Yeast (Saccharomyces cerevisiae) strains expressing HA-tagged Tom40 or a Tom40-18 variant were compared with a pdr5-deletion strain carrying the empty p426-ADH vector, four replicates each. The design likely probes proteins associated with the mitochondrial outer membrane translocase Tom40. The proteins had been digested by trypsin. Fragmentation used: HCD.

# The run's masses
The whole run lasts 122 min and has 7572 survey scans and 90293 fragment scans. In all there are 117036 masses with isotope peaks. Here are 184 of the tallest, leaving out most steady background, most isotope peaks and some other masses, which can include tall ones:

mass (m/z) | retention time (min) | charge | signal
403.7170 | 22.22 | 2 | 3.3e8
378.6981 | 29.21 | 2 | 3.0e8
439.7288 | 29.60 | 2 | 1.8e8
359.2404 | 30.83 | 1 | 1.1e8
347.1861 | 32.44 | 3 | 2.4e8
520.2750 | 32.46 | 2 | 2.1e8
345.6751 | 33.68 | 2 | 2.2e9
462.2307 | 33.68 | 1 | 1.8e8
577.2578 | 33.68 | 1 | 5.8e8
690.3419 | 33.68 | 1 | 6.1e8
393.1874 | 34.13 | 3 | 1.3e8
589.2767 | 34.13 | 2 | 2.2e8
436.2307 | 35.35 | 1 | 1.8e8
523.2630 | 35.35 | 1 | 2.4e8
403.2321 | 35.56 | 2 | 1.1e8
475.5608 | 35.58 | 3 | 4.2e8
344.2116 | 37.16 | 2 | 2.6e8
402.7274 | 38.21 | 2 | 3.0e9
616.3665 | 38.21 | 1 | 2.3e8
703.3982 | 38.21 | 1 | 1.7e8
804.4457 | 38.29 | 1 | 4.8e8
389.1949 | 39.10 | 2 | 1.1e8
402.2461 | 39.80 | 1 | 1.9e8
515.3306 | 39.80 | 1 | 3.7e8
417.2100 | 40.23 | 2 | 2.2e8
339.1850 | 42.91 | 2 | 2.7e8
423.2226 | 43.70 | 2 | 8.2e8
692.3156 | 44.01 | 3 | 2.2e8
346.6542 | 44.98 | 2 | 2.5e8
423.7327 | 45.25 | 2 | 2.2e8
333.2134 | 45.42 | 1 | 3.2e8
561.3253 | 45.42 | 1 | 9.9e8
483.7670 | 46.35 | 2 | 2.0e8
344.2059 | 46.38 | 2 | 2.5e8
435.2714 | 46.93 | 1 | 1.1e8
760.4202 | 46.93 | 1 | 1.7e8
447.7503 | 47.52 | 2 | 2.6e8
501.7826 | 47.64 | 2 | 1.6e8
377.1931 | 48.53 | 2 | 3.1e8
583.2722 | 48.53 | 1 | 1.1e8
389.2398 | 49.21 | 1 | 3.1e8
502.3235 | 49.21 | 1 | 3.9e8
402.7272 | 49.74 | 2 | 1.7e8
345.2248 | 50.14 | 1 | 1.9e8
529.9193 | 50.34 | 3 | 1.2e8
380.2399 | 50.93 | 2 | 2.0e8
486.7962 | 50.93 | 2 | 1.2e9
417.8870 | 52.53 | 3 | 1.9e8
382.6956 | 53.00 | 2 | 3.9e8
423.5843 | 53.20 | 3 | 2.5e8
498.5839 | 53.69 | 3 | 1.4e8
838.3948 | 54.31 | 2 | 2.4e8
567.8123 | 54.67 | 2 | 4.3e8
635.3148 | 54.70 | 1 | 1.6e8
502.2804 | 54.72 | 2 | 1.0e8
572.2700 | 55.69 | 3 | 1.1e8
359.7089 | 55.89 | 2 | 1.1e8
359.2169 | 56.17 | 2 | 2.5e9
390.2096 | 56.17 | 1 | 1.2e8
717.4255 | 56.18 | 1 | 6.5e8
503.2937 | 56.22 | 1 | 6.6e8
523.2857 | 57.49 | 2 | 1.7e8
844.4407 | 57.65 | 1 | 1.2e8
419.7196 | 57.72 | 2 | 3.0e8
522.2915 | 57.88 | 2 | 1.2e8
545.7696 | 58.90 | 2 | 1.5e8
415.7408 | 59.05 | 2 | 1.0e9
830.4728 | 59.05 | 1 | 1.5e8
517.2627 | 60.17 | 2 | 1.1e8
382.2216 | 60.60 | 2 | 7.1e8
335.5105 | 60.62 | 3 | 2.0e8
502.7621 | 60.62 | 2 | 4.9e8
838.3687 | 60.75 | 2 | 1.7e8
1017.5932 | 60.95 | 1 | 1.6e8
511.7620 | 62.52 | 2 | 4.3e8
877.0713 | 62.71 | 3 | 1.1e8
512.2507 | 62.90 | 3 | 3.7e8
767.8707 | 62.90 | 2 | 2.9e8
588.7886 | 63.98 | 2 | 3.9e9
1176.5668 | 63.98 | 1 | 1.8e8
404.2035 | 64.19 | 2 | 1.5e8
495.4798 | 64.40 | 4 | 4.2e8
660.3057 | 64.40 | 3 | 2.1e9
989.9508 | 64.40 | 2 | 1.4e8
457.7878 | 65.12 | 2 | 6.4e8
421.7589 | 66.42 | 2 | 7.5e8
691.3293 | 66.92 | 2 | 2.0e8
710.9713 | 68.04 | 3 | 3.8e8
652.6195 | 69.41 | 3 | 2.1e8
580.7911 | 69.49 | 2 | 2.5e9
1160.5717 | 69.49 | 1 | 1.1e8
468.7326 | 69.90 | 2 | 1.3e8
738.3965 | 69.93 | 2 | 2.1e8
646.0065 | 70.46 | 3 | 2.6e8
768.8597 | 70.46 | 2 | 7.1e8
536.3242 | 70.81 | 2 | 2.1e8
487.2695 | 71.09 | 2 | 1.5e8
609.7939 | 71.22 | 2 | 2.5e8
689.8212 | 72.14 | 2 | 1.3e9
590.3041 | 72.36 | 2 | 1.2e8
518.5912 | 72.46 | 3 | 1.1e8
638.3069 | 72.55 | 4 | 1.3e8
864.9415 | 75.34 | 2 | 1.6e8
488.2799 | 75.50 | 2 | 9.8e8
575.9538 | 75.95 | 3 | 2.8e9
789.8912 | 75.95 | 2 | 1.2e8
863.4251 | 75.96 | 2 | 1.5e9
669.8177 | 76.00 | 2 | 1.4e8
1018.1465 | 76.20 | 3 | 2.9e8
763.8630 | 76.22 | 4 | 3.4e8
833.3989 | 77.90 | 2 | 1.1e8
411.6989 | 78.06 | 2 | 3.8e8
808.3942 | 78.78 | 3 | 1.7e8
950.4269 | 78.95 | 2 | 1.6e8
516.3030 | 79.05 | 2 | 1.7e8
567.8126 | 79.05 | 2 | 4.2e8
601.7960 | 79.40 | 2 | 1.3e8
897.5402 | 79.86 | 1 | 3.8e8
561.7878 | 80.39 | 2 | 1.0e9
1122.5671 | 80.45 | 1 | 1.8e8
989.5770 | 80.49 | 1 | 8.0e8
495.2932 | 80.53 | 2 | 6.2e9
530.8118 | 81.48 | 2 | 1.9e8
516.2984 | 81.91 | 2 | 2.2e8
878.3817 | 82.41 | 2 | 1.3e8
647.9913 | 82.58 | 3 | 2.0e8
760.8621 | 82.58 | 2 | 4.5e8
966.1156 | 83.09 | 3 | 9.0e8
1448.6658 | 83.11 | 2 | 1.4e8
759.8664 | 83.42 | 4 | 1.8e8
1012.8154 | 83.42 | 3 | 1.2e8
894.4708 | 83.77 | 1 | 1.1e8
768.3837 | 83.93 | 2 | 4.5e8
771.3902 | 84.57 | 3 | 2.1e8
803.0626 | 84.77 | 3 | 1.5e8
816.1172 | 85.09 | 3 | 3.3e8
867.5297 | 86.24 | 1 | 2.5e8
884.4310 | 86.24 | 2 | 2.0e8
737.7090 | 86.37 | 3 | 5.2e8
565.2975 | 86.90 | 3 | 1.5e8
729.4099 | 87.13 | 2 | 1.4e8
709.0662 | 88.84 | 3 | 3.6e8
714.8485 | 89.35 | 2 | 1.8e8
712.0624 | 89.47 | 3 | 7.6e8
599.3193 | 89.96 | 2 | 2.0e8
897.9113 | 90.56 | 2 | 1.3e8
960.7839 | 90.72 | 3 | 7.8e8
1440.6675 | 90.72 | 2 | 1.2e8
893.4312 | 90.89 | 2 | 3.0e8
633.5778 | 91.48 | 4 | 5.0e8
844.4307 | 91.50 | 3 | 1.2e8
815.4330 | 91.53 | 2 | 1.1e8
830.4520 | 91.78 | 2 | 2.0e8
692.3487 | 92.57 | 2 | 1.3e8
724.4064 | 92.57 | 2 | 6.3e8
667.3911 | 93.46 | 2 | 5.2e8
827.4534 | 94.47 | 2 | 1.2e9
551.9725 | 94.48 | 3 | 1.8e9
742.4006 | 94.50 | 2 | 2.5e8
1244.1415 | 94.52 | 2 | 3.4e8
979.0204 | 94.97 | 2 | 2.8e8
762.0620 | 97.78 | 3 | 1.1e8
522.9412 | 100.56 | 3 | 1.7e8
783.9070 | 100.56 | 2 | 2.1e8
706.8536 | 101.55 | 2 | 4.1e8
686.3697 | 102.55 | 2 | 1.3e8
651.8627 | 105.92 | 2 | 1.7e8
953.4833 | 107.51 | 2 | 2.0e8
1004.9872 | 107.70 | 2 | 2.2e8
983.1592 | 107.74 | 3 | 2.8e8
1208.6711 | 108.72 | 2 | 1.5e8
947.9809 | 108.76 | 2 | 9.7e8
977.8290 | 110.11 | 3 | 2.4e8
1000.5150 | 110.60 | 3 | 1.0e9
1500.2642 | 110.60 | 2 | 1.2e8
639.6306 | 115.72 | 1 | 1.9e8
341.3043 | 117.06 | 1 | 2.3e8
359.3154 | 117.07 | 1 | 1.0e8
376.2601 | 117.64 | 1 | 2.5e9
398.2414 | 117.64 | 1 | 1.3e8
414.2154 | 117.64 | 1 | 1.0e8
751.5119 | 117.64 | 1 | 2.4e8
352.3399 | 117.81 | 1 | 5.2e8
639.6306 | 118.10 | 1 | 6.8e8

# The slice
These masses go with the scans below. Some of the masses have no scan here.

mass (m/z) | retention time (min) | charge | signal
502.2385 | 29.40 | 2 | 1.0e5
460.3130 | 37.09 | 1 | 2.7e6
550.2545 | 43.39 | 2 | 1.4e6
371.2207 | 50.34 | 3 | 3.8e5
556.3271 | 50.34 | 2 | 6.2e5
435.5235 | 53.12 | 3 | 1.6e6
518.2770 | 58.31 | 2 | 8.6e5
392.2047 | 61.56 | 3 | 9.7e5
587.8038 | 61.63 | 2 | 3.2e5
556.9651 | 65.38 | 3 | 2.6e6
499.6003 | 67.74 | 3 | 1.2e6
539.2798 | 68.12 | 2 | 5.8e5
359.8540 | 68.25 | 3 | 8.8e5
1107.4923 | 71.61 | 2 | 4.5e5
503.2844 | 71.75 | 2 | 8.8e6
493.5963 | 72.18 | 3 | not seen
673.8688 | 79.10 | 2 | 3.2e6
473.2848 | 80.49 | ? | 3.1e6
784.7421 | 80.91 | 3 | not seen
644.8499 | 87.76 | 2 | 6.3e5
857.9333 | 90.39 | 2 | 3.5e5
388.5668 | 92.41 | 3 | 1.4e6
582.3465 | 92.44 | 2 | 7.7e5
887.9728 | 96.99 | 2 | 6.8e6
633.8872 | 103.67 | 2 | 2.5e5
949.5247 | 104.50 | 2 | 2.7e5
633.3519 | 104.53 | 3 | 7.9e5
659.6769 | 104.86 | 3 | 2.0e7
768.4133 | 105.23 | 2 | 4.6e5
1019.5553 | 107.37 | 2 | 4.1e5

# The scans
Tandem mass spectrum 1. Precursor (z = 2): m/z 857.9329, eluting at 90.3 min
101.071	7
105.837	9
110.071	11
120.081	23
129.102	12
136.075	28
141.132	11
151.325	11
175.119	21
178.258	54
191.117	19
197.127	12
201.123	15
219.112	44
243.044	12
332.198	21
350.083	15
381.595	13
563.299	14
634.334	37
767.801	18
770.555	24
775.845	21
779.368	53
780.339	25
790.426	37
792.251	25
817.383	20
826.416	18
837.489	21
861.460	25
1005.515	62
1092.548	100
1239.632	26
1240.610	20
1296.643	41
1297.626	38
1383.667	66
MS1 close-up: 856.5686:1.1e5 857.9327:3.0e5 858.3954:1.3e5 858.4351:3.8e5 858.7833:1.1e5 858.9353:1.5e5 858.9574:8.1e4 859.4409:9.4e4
Ion assignments: 175.119 y1, 563.299 y4, 634.334 y5, 790.426 y7, 861.460 y8, 1005.515 y10, 1092.548 y11, 1239.632 y12, 1296.643 y13, 1383.667 y14, 219.112 b2, 332.198 b3, 191.117 a2, 201.123 int. IS, 120.081 immonium F
Candidate: AFISGFSGSAGVAC[+71.0371]ITR
Estimated probability: 0.90

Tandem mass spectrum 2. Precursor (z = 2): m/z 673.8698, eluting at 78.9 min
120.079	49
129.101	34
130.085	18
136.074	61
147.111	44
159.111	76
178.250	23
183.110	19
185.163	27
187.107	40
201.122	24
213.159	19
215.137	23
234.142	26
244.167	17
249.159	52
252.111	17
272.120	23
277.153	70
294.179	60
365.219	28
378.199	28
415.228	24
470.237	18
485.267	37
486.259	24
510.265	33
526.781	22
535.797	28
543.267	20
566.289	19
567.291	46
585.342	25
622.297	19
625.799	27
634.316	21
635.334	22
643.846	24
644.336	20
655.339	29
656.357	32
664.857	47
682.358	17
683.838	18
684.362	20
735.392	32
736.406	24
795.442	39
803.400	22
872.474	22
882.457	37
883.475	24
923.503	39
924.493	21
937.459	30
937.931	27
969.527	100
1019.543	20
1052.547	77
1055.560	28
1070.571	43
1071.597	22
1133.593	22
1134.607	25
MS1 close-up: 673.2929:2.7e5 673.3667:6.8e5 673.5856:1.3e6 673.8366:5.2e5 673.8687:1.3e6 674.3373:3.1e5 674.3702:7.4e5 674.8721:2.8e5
Ion assignments: 147.111 y1, 244.167 y2, 415.228 y4, 486.259 y5, 585.342 y6, 872.474 y9, 969.527 y10, 485.267 y10++, 1070.571 y11, 535.797 y11++, 277.153 b2, 378.199 b3, 129.101 y1-H2O, 130.085 y1-NH3, 1052.547 y11-H2O, 526.781 y11-H2O++, 249.159 a2, 664.857 parent-H2O++, 272.120 int. PSS, 136.074 immonium Y
Candidate: YLTPSSLVAGNPK
Estimated probability: 0.99

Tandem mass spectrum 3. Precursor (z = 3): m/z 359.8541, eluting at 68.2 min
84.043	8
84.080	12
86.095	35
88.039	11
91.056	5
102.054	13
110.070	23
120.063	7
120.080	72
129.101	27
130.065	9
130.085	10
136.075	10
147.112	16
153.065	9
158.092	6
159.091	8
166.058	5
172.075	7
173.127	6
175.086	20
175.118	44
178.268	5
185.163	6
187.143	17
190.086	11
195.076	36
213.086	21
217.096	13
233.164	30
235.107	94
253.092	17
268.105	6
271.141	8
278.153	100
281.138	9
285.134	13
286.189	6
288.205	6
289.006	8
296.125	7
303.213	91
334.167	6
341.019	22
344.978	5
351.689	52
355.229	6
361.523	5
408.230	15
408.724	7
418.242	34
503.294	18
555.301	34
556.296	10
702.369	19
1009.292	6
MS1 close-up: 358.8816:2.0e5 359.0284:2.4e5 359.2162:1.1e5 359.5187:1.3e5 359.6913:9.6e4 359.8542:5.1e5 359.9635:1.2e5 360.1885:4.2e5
Ion assignments: 175.118 y1, 303.213 y2, 418.242 y3, 555.301 y4, 278.153 y4++, 702.369 y5, 351.689 y5++, 408.230 y6++, 158.092 y1-NH3, 286.189 y2-NH3, 88.039 a1, 235.107 a2, 253.092 int. HD, 285.134 int. FH, 84.080 immonium K-NH3, 86.095 immonium L/I, 110.070 immonium H, 120.080 immonium F
Candidate: DFLFHDKR
Estimated probability: 0.99

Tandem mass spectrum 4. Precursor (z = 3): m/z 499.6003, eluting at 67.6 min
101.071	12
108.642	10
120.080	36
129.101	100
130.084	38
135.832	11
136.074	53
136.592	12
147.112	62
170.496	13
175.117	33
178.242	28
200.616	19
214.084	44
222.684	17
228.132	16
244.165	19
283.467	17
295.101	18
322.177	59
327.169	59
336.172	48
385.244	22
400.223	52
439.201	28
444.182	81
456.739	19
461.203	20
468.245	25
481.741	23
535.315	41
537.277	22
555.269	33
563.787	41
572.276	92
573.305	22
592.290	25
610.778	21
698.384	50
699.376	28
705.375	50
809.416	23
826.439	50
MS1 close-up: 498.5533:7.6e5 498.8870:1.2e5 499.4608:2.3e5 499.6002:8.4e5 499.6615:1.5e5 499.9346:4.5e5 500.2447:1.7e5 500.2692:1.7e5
Ion assignments: 147.112 y1, 535.315 y4, 698.384 y5, 826.439 y6, 444.182 b4, 572.276 b5, 336.172 b6++, 481.741 b8++, 555.269 b9++, 129.101 y1-H2O, 130.084 y1-NH3, 809.416 y6-NH3, 214.084 b4-NH3++, 327.169 b6-H2O++, 610.778 b10-NH3++, 228.132 int. VQ, 101.071 immonium Q, 120.080 immonium F, 136.074 immonium Y
Candidate: RN[+0.9840]GDKVQYFQIK
Estimated probability: 0.95

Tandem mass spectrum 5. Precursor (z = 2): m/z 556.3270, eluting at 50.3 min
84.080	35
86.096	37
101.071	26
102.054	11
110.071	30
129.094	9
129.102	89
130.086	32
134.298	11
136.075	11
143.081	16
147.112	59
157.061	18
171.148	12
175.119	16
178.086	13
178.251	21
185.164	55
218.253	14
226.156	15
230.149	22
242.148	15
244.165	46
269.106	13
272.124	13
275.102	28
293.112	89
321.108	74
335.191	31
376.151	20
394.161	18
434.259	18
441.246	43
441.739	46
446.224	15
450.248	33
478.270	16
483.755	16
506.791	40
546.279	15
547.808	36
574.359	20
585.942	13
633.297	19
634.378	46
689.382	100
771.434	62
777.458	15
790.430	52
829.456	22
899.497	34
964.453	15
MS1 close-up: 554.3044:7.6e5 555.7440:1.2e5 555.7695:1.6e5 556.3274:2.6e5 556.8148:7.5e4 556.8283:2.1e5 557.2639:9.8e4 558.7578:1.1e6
Ion assignments: 147.112 y1, 335.191 y3, 434.259 y4, 634.378 y6, 771.434 y7, 899.497 y8, 450.248 y8++, 506.791 y9++, 478.270 b4, 777.458 b7, 129.102 y1-H2O, 130.086 y1-NH3, 230.149 y2-H2O, 441.246 y8-H2O++, 441.739 y8-NH3++, 185.164 a2, 547.808 parent-NH3++, 242.148 int. LQ, 84.080 immonium K-NH3, 86.096 immonium L/I, 101.071 immonium Q, 110.071 immonium H
Candidate: VLQHSIVSTK
Estimated probability: 0.99

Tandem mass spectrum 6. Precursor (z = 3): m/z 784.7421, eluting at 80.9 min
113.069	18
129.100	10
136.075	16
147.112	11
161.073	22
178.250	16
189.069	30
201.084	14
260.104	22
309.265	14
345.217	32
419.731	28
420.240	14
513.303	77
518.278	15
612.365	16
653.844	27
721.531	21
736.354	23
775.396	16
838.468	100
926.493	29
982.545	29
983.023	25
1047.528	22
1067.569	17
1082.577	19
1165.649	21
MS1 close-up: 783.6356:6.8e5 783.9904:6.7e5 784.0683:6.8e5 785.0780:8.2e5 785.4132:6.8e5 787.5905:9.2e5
Ion assignments: 147.112 y1, 345.217 y3, 513.303 y5, 612.365 y6, 838.468 y8, 419.731 y8++, 1165.649 y11, 982.545 y18++, 1082.577 y20++, 189.069 b2, 260.104 b3, 161.073 a2
Candidate: GMAELNVQESKVEVPEVPAPTK
Estimated probability: 0.90

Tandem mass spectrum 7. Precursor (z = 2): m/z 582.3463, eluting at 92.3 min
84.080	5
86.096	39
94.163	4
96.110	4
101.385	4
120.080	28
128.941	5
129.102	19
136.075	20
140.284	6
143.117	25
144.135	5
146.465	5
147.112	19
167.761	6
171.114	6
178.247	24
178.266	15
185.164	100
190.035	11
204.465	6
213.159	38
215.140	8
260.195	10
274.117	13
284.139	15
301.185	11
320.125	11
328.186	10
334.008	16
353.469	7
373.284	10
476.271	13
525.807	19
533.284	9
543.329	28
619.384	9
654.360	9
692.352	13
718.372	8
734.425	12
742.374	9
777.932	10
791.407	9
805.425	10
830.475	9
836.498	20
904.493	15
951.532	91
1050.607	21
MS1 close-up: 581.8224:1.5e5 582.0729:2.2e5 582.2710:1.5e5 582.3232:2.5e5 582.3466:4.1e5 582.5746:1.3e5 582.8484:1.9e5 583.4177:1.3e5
Ion assignments: 147.112 y1, 260.195 y2, 373.284 y3, 836.498 y7, 951.532 y8, 476.271 y8++, 1050.607 y9, 525.807 y9++, 213.159 b2, 328.186 b3, 791.407 b7, 904.493 b8, 129.102 y1-H2O, 185.164 a2, 320.125 int. DGF, 84.080 immonium K-NH3, 86.096 immonium L/I, 120.080 immonium F
Candidate: IVDGFMKLLK
Estimated probability: 0.99

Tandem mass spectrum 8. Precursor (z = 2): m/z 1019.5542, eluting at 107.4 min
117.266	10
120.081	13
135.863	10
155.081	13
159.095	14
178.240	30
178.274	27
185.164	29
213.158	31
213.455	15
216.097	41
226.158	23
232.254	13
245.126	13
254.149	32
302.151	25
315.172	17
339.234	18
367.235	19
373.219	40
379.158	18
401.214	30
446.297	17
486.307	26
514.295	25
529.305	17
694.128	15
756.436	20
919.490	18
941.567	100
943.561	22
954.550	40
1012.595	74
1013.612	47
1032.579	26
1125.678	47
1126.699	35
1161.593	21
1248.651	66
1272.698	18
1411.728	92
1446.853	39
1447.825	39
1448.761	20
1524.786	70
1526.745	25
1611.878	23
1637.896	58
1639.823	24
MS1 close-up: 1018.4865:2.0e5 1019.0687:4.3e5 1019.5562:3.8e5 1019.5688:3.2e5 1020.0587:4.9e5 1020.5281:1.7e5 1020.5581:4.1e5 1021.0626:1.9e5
Ion assignments: 529.305 y5, 756.436 y7, 919.490 y8, 1032.579 y9, 1248.651 y11, 1411.728 y12, 1524.786 y13, 1637.896 y14, 245.126 b2, 302.151 b3, 401.214 b4, 514.295 b5, 373.219 a4, 486.307 a5, 254.149 int. PGV, 120.081 immonium F
Candidate: FPGVILYSEIYQVTGPVR
Estimated probability: 0.99

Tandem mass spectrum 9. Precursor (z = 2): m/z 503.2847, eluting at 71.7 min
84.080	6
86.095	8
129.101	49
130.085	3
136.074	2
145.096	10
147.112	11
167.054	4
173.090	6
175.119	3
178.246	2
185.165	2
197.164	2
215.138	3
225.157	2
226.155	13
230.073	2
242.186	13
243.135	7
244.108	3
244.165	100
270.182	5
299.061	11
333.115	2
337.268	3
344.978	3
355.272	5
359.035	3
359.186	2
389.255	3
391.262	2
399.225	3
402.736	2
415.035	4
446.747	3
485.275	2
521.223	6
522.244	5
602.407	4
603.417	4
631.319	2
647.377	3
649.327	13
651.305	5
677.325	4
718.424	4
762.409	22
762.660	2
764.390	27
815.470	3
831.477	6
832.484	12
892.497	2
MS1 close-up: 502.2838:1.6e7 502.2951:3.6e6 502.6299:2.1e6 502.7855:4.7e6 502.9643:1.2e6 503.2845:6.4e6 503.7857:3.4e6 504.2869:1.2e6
Ion assignments: 147.112 y1, 244.165 y2, 359.186 y3, 651.305 y5, 764.390 y6, 446.747 y7++, 242.186 b2, 355.272 b3, 647.377 b5, 762.409 b6, 129.101 y1-H2O, 130.085 y1-NH3, 226.155 y2-H2O, 225.157 b2-NH3, 215.138 int. LE-CO, 243.135 int. LE, 521.223 int. LEYD, 84.080 immonium K-NH3, 86.095 immonium L/I, 136.074 immonium Y
Candidate: LKLEYDPK
Estimated probability: 0.99

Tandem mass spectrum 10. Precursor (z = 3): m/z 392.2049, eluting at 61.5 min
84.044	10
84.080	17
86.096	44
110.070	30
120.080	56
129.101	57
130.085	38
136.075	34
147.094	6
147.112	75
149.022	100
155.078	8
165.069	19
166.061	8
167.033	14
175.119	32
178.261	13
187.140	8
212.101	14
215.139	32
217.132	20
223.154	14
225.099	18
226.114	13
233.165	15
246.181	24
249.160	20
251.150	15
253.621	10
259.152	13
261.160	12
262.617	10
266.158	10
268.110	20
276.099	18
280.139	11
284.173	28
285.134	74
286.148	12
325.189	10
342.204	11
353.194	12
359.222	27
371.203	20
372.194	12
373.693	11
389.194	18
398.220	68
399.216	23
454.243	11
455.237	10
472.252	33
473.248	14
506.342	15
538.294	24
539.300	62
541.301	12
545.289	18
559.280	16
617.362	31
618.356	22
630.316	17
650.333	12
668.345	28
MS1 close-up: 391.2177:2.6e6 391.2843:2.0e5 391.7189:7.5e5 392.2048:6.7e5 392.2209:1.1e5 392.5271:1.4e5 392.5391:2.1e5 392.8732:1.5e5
Ion assignments: 147.112 y1, 284.173 y2, 371.203 y3, 472.252 y4, 559.280 y5, 630.316 y6, 389.194 y7++, 285.134 b2, 398.220 b3, 545.289 b4, 129.101 y1-H2O, 130.085 y1-NH3, 266.158 y2-H2O, 353.194 y3-H2O, 454.243 y4-H2O, 84.080 immonium K-NH3, 86.096 immonium L/I, 110.070 immonium H, 120.080 immonium F
Candidate: FHIFASTSHK
Estimated probability: 0.99

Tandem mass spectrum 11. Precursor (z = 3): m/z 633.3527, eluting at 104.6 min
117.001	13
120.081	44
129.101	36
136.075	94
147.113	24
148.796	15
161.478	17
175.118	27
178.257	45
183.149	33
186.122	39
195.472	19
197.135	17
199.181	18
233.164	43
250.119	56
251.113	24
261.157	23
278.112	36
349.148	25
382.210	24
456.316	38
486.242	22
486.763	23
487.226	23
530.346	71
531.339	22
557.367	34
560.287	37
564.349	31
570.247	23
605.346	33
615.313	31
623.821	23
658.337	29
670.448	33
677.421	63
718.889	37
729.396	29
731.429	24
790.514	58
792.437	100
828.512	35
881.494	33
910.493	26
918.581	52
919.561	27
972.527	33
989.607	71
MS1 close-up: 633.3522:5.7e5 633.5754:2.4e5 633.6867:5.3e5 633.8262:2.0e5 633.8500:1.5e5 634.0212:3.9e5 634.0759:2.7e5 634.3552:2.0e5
Ion assignments: 147.113 y1, 456.316 y4, 557.367 y5, 670.448 y6, 828.512 y8, 530.346 b4, 677.421 b5, 792.437 b6, 129.101 y1-H2O, 120.081 immonium F, 136.075 immonium Y
Candidate: RLFLFDYDGTLTPIVK
Estimated probability: 0.99

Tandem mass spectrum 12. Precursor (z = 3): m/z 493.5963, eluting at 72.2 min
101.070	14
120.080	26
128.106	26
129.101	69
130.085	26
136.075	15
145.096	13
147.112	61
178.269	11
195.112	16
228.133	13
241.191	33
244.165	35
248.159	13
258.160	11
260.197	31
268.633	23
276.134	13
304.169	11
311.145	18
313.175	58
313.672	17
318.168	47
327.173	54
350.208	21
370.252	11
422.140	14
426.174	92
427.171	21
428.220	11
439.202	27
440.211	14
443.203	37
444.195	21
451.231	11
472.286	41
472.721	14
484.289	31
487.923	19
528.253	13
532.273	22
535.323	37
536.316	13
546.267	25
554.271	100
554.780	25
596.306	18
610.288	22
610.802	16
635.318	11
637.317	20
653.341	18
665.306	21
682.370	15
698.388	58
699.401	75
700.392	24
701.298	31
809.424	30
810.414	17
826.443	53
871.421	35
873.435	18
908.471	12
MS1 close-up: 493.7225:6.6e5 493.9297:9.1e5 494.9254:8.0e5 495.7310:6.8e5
Against scan 4, the neutral mass is about 18.01 Da lighter. The peaks in common include scan 4's y1, y4, y5 and y6. Moved by the same mass, divided by the ion's charge: that scan's b4 to 426.174, b5 to 554.271, b6++ to 327.173, b9++ to 546.267.
Ion assignments: 147.112 y1, 260.197 y2, 535.323 y4, 698.388 y5, 826.443 y6, 311.145 b3, 426.174 b4, 554.271 b5, 653.341 b6, 327.173 b6++, 546.267 b9++, 610.288 b10++, 129.101 y1-H2O, 130.085 y1-NH3, 809.424 y6-NH3, 908.471 y7-NH3, 268.633 b5-H2O++, 635.318 b6-H2O, 318.168 b6-H2O++, 487.923 parent-NH3+++, 228.133 int. VQ, 276.134 int. FQ, 101.070 immonium Q, 120.080 immonium F, 136.075 immonium Y
Candidate: RN[-17.0265]GDKVQYFQIK
Estimated probability: 0.70

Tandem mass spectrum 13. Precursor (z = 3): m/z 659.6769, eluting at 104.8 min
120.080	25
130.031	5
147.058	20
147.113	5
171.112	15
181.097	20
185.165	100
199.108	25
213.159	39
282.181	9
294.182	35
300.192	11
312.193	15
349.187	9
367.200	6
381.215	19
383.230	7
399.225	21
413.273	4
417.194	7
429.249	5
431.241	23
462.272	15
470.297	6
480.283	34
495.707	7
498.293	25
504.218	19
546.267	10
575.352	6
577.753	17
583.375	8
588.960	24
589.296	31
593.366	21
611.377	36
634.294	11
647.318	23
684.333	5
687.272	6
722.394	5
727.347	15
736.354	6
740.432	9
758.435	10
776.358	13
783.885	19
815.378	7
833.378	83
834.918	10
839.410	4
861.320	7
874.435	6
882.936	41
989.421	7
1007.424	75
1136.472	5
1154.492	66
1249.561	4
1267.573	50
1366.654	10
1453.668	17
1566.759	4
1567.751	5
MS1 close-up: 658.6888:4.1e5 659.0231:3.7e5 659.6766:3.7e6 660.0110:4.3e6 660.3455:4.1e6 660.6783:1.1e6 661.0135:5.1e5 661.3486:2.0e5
Ion assignments: 147.113 y1, 294.182 y2, 431.241 y3, 546.267 y4, 647.318 y5, 776.358 y6, 833.378 y7, 417.194 y7++, 1007.424 y8, 504.218 y8++, 1154.492 y9, 577.753 y9++, 1267.573 y10, 634.294 y10++, 1366.654 y11, 1453.668 y12, 727.347 y12++, 1566.759 y13, 783.885 y13++, 882.936 y15++, 588.960 y15+++, 213.159 b2, 611.377 b6, 815.378 y7-H2O, 989.421 y8-H2O, 495.707 y8-NH3++, 1136.472 y9-H2O, 1249.561 y10-H2O, 874.435 y15-NH3++, 593.366 b6-H2O, 185.165 a2, 171.112 int. PT-CO, 181.097 int. PT-H2O, 199.108 int. PT, 282.181 int. LSV-H2O, 300.192 int. LSV, 312.193 int. LPT, 399.225 int. PTLS, 498.293 int. PTLSV, 120.080 immonium F, 589.296 y15+++ 13C, 1567.751 y13 13C
Candidate: VLPTLSVLFC[+71.0371]GETDHFK
Estimated probability: 0.40

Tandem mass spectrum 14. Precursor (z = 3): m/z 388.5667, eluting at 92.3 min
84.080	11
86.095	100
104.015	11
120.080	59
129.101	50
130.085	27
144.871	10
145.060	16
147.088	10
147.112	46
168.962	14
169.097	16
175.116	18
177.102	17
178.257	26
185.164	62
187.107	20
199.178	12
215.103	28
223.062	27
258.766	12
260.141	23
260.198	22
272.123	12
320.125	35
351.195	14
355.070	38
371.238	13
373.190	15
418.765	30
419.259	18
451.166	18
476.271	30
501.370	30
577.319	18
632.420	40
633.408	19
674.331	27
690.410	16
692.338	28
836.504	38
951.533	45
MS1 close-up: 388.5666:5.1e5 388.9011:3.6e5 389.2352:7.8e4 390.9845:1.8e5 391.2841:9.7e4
Same neutral mass as scan 7, in a different charge state and at about the same time. Shared peaks include scan 7's y1, y2, y7, y8 and y8++.
Ion assignments: 147.112 y1, 260.198 y2, 501.370 y4, 632.420 y5, 836.504 y7, 418.765 y7++, 951.533 y8, 476.271 y8++, 129.101 y1-H2O, 130.085 y1-NH3, 185.164 a2, 187.107 int. VD-CO, 215.103 int. VD, 260.141 int. MK, 272.123 int. VDG, 320.125 int. DGF, 451.166 int. DGFM, 84.080 immonium K-NH3, 86.095 immonium L/I, 120.080 immonium F
Candidate: IVDGFMKLLK
Estimated probability: 0.99

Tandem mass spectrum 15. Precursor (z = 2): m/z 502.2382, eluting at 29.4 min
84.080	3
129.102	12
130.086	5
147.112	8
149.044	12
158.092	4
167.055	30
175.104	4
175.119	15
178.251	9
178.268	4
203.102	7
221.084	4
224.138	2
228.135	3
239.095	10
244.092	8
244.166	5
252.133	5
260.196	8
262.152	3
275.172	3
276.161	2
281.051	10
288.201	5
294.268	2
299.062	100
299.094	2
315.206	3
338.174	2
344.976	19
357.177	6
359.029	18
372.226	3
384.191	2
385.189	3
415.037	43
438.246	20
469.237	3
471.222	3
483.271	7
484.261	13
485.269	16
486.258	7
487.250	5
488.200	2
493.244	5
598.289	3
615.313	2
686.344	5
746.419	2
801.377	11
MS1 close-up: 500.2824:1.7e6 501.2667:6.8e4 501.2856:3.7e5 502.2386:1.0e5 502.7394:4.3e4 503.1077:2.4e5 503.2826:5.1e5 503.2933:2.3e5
Ion assignments: 147.112 y1, 315.206 y3, 372.226 y4, 487.250 y5, 615.313 y6, 686.344 y7, 801.377 y8, 203.102 b2, 129.102 y1-H2O, 130.086 y1-NH3, 598.289 y6-NH3, 84.080 immonium K-NH3
Candidate: TTDAQN[+0.9840]GPAK
Estimated probability: 0.90

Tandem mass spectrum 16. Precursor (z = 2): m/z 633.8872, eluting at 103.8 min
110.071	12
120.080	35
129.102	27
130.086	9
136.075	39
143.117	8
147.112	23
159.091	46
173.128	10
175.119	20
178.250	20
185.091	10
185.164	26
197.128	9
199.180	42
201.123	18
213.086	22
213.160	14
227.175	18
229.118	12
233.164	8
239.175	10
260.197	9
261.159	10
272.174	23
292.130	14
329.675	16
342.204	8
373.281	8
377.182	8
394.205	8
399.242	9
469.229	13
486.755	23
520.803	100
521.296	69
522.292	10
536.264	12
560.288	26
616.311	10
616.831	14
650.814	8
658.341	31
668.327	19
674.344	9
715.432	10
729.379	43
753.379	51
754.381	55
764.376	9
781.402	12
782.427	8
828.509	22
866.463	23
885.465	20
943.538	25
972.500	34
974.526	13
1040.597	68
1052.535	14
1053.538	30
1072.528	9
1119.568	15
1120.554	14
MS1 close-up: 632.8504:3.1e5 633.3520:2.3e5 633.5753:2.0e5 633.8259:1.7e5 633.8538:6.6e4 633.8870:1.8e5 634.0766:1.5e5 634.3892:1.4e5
Ion assignments: 147.112 y1, 260.197 y2, 373.281 y3, 715.432 y6, 828.509 y7, 943.538 y8, 1040.597 y9, 520.803 y9++, 227.175 b2, 129.102 y1-H2O, 130.086 y1-NH3, 199.180 a2, 342.204 int. LDI, 668.327 int. PDLNLD
Candidate: ILPDLNLDIIK
Estimated probability: 0.99
Likely co-fragmented peptide: LVWIGSSDFLK, charge 2, m/z 632.85; its peaks: 213.160 b2, 522.292 y4, 753.379 y7, 866.463 y8, 1052.535 y9

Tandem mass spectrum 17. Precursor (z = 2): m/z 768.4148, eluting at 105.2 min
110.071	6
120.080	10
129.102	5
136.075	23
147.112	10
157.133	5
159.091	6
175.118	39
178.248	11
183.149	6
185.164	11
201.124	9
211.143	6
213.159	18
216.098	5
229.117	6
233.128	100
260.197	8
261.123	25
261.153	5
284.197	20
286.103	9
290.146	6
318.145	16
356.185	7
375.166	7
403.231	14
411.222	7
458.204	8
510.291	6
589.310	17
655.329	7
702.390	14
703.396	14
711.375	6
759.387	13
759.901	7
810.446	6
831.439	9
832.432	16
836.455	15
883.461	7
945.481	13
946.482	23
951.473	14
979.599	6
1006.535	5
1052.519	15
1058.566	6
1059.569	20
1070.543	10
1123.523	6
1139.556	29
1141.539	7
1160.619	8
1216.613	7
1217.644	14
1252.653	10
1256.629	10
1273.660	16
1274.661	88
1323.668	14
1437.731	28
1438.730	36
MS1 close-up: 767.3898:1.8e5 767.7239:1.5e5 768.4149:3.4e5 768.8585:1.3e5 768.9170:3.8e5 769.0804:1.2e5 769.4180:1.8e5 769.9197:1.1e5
Ion assignments: 175.118 y1, 836.455 y7, 951.473 y8, 1052.519 y9, 1139.556 y10, 1252.653 y11, 1323.668 y12, 213.159 b2, 284.197 b3, 185.164 a2, 759.901 parent-NH3++, 120.080 immonium F, 159.091 immonium W
Candidate: VIALSTN[+0.9840]GSLAWFR
Estimated probability: 0.98

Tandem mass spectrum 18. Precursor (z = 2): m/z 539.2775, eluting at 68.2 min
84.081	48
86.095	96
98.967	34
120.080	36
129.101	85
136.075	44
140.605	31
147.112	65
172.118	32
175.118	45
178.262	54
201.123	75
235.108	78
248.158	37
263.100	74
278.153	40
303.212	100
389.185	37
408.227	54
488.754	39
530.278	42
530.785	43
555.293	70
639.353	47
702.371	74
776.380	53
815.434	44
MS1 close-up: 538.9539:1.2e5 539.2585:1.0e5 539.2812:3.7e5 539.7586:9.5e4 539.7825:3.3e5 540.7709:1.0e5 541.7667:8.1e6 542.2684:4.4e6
The same neutral mass as scan 3, at another charge and at about the same time. The peaks in common include that scan's y1, y2, y4, y4++, y5 and y6++.
Ion assignments: 175.118 y1, 303.212 y2, 555.293 y4, 278.153 y4++, 702.371 y5, 815.434 y6, 408.227 y6++, 263.100 b2, 235.108 a2, 530.278 parent-H2O++, 84.081 immonium K-NH3, 86.095 immonium L/I, 120.080 immonium F
Candidate: DFLFHDKR
Estimated probability: 0.98

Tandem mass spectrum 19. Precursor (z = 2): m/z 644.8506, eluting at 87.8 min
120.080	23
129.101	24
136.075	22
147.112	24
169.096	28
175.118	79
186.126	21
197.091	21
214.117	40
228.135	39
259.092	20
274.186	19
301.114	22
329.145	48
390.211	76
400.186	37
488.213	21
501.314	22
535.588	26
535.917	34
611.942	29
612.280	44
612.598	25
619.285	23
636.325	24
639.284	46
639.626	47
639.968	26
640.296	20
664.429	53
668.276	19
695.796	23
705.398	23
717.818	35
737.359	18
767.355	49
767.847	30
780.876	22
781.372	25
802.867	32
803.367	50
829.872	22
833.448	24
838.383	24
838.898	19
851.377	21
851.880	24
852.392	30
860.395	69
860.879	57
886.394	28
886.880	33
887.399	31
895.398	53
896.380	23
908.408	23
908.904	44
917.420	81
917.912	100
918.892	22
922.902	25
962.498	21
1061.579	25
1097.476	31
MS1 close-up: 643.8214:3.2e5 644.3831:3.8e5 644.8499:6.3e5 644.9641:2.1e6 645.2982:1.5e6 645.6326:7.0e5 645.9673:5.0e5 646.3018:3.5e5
Ion assignments: 147.112 y1, 705.398 y6, 833.448 y7, 962.498 y8, 1061.579 y9, 228.135 b2, 129.101 y1-H2O
Candidate: LNVEQSLAC[+71.0371]LK
Estimated probability: 0.90

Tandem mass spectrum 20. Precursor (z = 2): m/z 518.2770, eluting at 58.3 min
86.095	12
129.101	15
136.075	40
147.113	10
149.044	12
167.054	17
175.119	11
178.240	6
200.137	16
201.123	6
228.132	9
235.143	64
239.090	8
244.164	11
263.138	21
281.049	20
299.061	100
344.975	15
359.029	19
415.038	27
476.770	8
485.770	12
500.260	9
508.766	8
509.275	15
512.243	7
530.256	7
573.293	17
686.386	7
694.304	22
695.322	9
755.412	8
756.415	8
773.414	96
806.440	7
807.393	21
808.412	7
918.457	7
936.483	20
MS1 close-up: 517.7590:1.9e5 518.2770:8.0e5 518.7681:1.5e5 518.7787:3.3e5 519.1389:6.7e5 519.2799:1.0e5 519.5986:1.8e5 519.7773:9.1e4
Ion assignments: 147.113 y1, 244.164 y2, 573.293 y5, 686.386 y6, 773.414 y7, 936.483 y8, 263.138 b2, 129.101 y1-H2O, 755.412 y7-H2O, 918.457 y8-H2O, 235.143 a2, 509.275 parent-H2O++, 200.137 int. IN-CO, 201.123 int. SI, 228.132 int. IN, 86.095 immonium L/I, 136.075 immonium Y
Candidate: VYSINNTPK
Estimated probability: 0.99

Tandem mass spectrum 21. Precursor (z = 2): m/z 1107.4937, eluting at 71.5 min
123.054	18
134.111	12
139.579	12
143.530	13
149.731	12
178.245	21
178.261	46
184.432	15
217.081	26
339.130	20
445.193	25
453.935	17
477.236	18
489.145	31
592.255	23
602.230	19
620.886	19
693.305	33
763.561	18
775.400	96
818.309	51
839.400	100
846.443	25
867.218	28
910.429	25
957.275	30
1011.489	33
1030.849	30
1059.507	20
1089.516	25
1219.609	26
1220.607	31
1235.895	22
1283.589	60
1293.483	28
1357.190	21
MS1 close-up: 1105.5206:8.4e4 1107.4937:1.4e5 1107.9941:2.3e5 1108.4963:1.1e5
Ion assignments: 839.400 y7, 910.429 y8, 1011.489 y9, 1283.589 y12, 217.081 b2, 445.193 b4, 818.309 b7, 775.400 y7-CH4SO, 846.443 y8-CH4SO, 489.145 int. DEED
Candidate: TDLDEEDISNATAPM[+15.9949]M[+15.9949]VTTK
Estimated probability: 0.90

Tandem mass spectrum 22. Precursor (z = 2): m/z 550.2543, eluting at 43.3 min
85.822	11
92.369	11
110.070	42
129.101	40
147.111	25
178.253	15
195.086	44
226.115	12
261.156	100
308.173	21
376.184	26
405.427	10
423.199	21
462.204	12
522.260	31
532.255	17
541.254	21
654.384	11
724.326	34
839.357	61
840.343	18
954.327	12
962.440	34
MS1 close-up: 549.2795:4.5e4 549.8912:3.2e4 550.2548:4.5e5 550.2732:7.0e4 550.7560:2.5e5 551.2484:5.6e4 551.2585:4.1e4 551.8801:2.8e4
Ion assignments: 147.111 y1, 261.156 y2, 376.184 y3, 962.440 y9, 195.086 b2, 308.173 b3, 423.199 b4, 522.260 b5, 724.326 b7, 839.357 b8, 129.101 y1-H2O, 541.254 parent-H2O++, 110.070 immonium H
Candidate: HGIDVSDN[+0.9840]NK
Estimated probability: 0.99

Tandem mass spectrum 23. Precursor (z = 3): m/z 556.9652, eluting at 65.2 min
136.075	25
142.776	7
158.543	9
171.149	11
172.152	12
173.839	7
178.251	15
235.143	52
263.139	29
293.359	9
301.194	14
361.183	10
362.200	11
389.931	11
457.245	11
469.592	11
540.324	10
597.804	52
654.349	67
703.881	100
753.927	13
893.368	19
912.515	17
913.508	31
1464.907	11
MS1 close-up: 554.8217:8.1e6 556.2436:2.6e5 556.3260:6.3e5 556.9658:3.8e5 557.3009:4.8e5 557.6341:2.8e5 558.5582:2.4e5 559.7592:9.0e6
Ion assignments: -
Candidate: no reliable match

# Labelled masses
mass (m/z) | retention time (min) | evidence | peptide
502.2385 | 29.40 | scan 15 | TTDAQN[+0.9840]GPAK
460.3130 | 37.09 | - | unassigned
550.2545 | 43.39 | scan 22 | HGIDVSDN[+0.9840]NK
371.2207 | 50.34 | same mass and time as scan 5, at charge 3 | VLQHSIVSTK
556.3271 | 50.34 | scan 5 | VLQHSIVSTK
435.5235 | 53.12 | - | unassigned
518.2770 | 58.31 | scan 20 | VYSINNTPK
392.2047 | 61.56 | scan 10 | FHIFASTSHK
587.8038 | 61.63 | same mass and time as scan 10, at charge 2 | FHIFASTSHK
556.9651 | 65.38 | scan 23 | unassigned
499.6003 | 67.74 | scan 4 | RN[+0.9840]GDKVQYFQIK
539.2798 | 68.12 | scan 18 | DFLFHDKR
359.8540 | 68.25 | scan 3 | DFLFHDKR
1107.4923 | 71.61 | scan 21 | TDLDEEDISNATAPM[+15.9949]M[+15.9949]VTTK
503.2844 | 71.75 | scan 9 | LKLEYDPK
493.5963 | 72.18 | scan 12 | RN[-17.0265]GDKVQYFQIK (uncertain)
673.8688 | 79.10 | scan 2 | YLTPSSLVAGNPK
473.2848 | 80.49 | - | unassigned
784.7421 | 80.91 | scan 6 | GMAELNVQESKVEVPEVPAPTK
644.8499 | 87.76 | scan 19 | LNVEQSLAC[+71.0371]LK
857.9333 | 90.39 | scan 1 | AFISGFSGSAGVAC[+71.0371]ITR
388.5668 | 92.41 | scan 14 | IVDGFMKLLK
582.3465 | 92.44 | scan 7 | IVDGFMKLLK
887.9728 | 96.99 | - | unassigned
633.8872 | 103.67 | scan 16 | ILPDLNLDIIK
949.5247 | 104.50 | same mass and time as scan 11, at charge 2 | RLFLFDYDGTLTPIVK
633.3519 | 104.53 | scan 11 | RLFLFDYDGTLTPIVK
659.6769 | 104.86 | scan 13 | VLPTLSVLFC[+71.0371]GETDHFK (only a guess)
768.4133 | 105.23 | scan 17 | VIALSTN[+0.9840]GSLAWFR
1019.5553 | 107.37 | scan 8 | FPGVILYSEIYQVTGPVR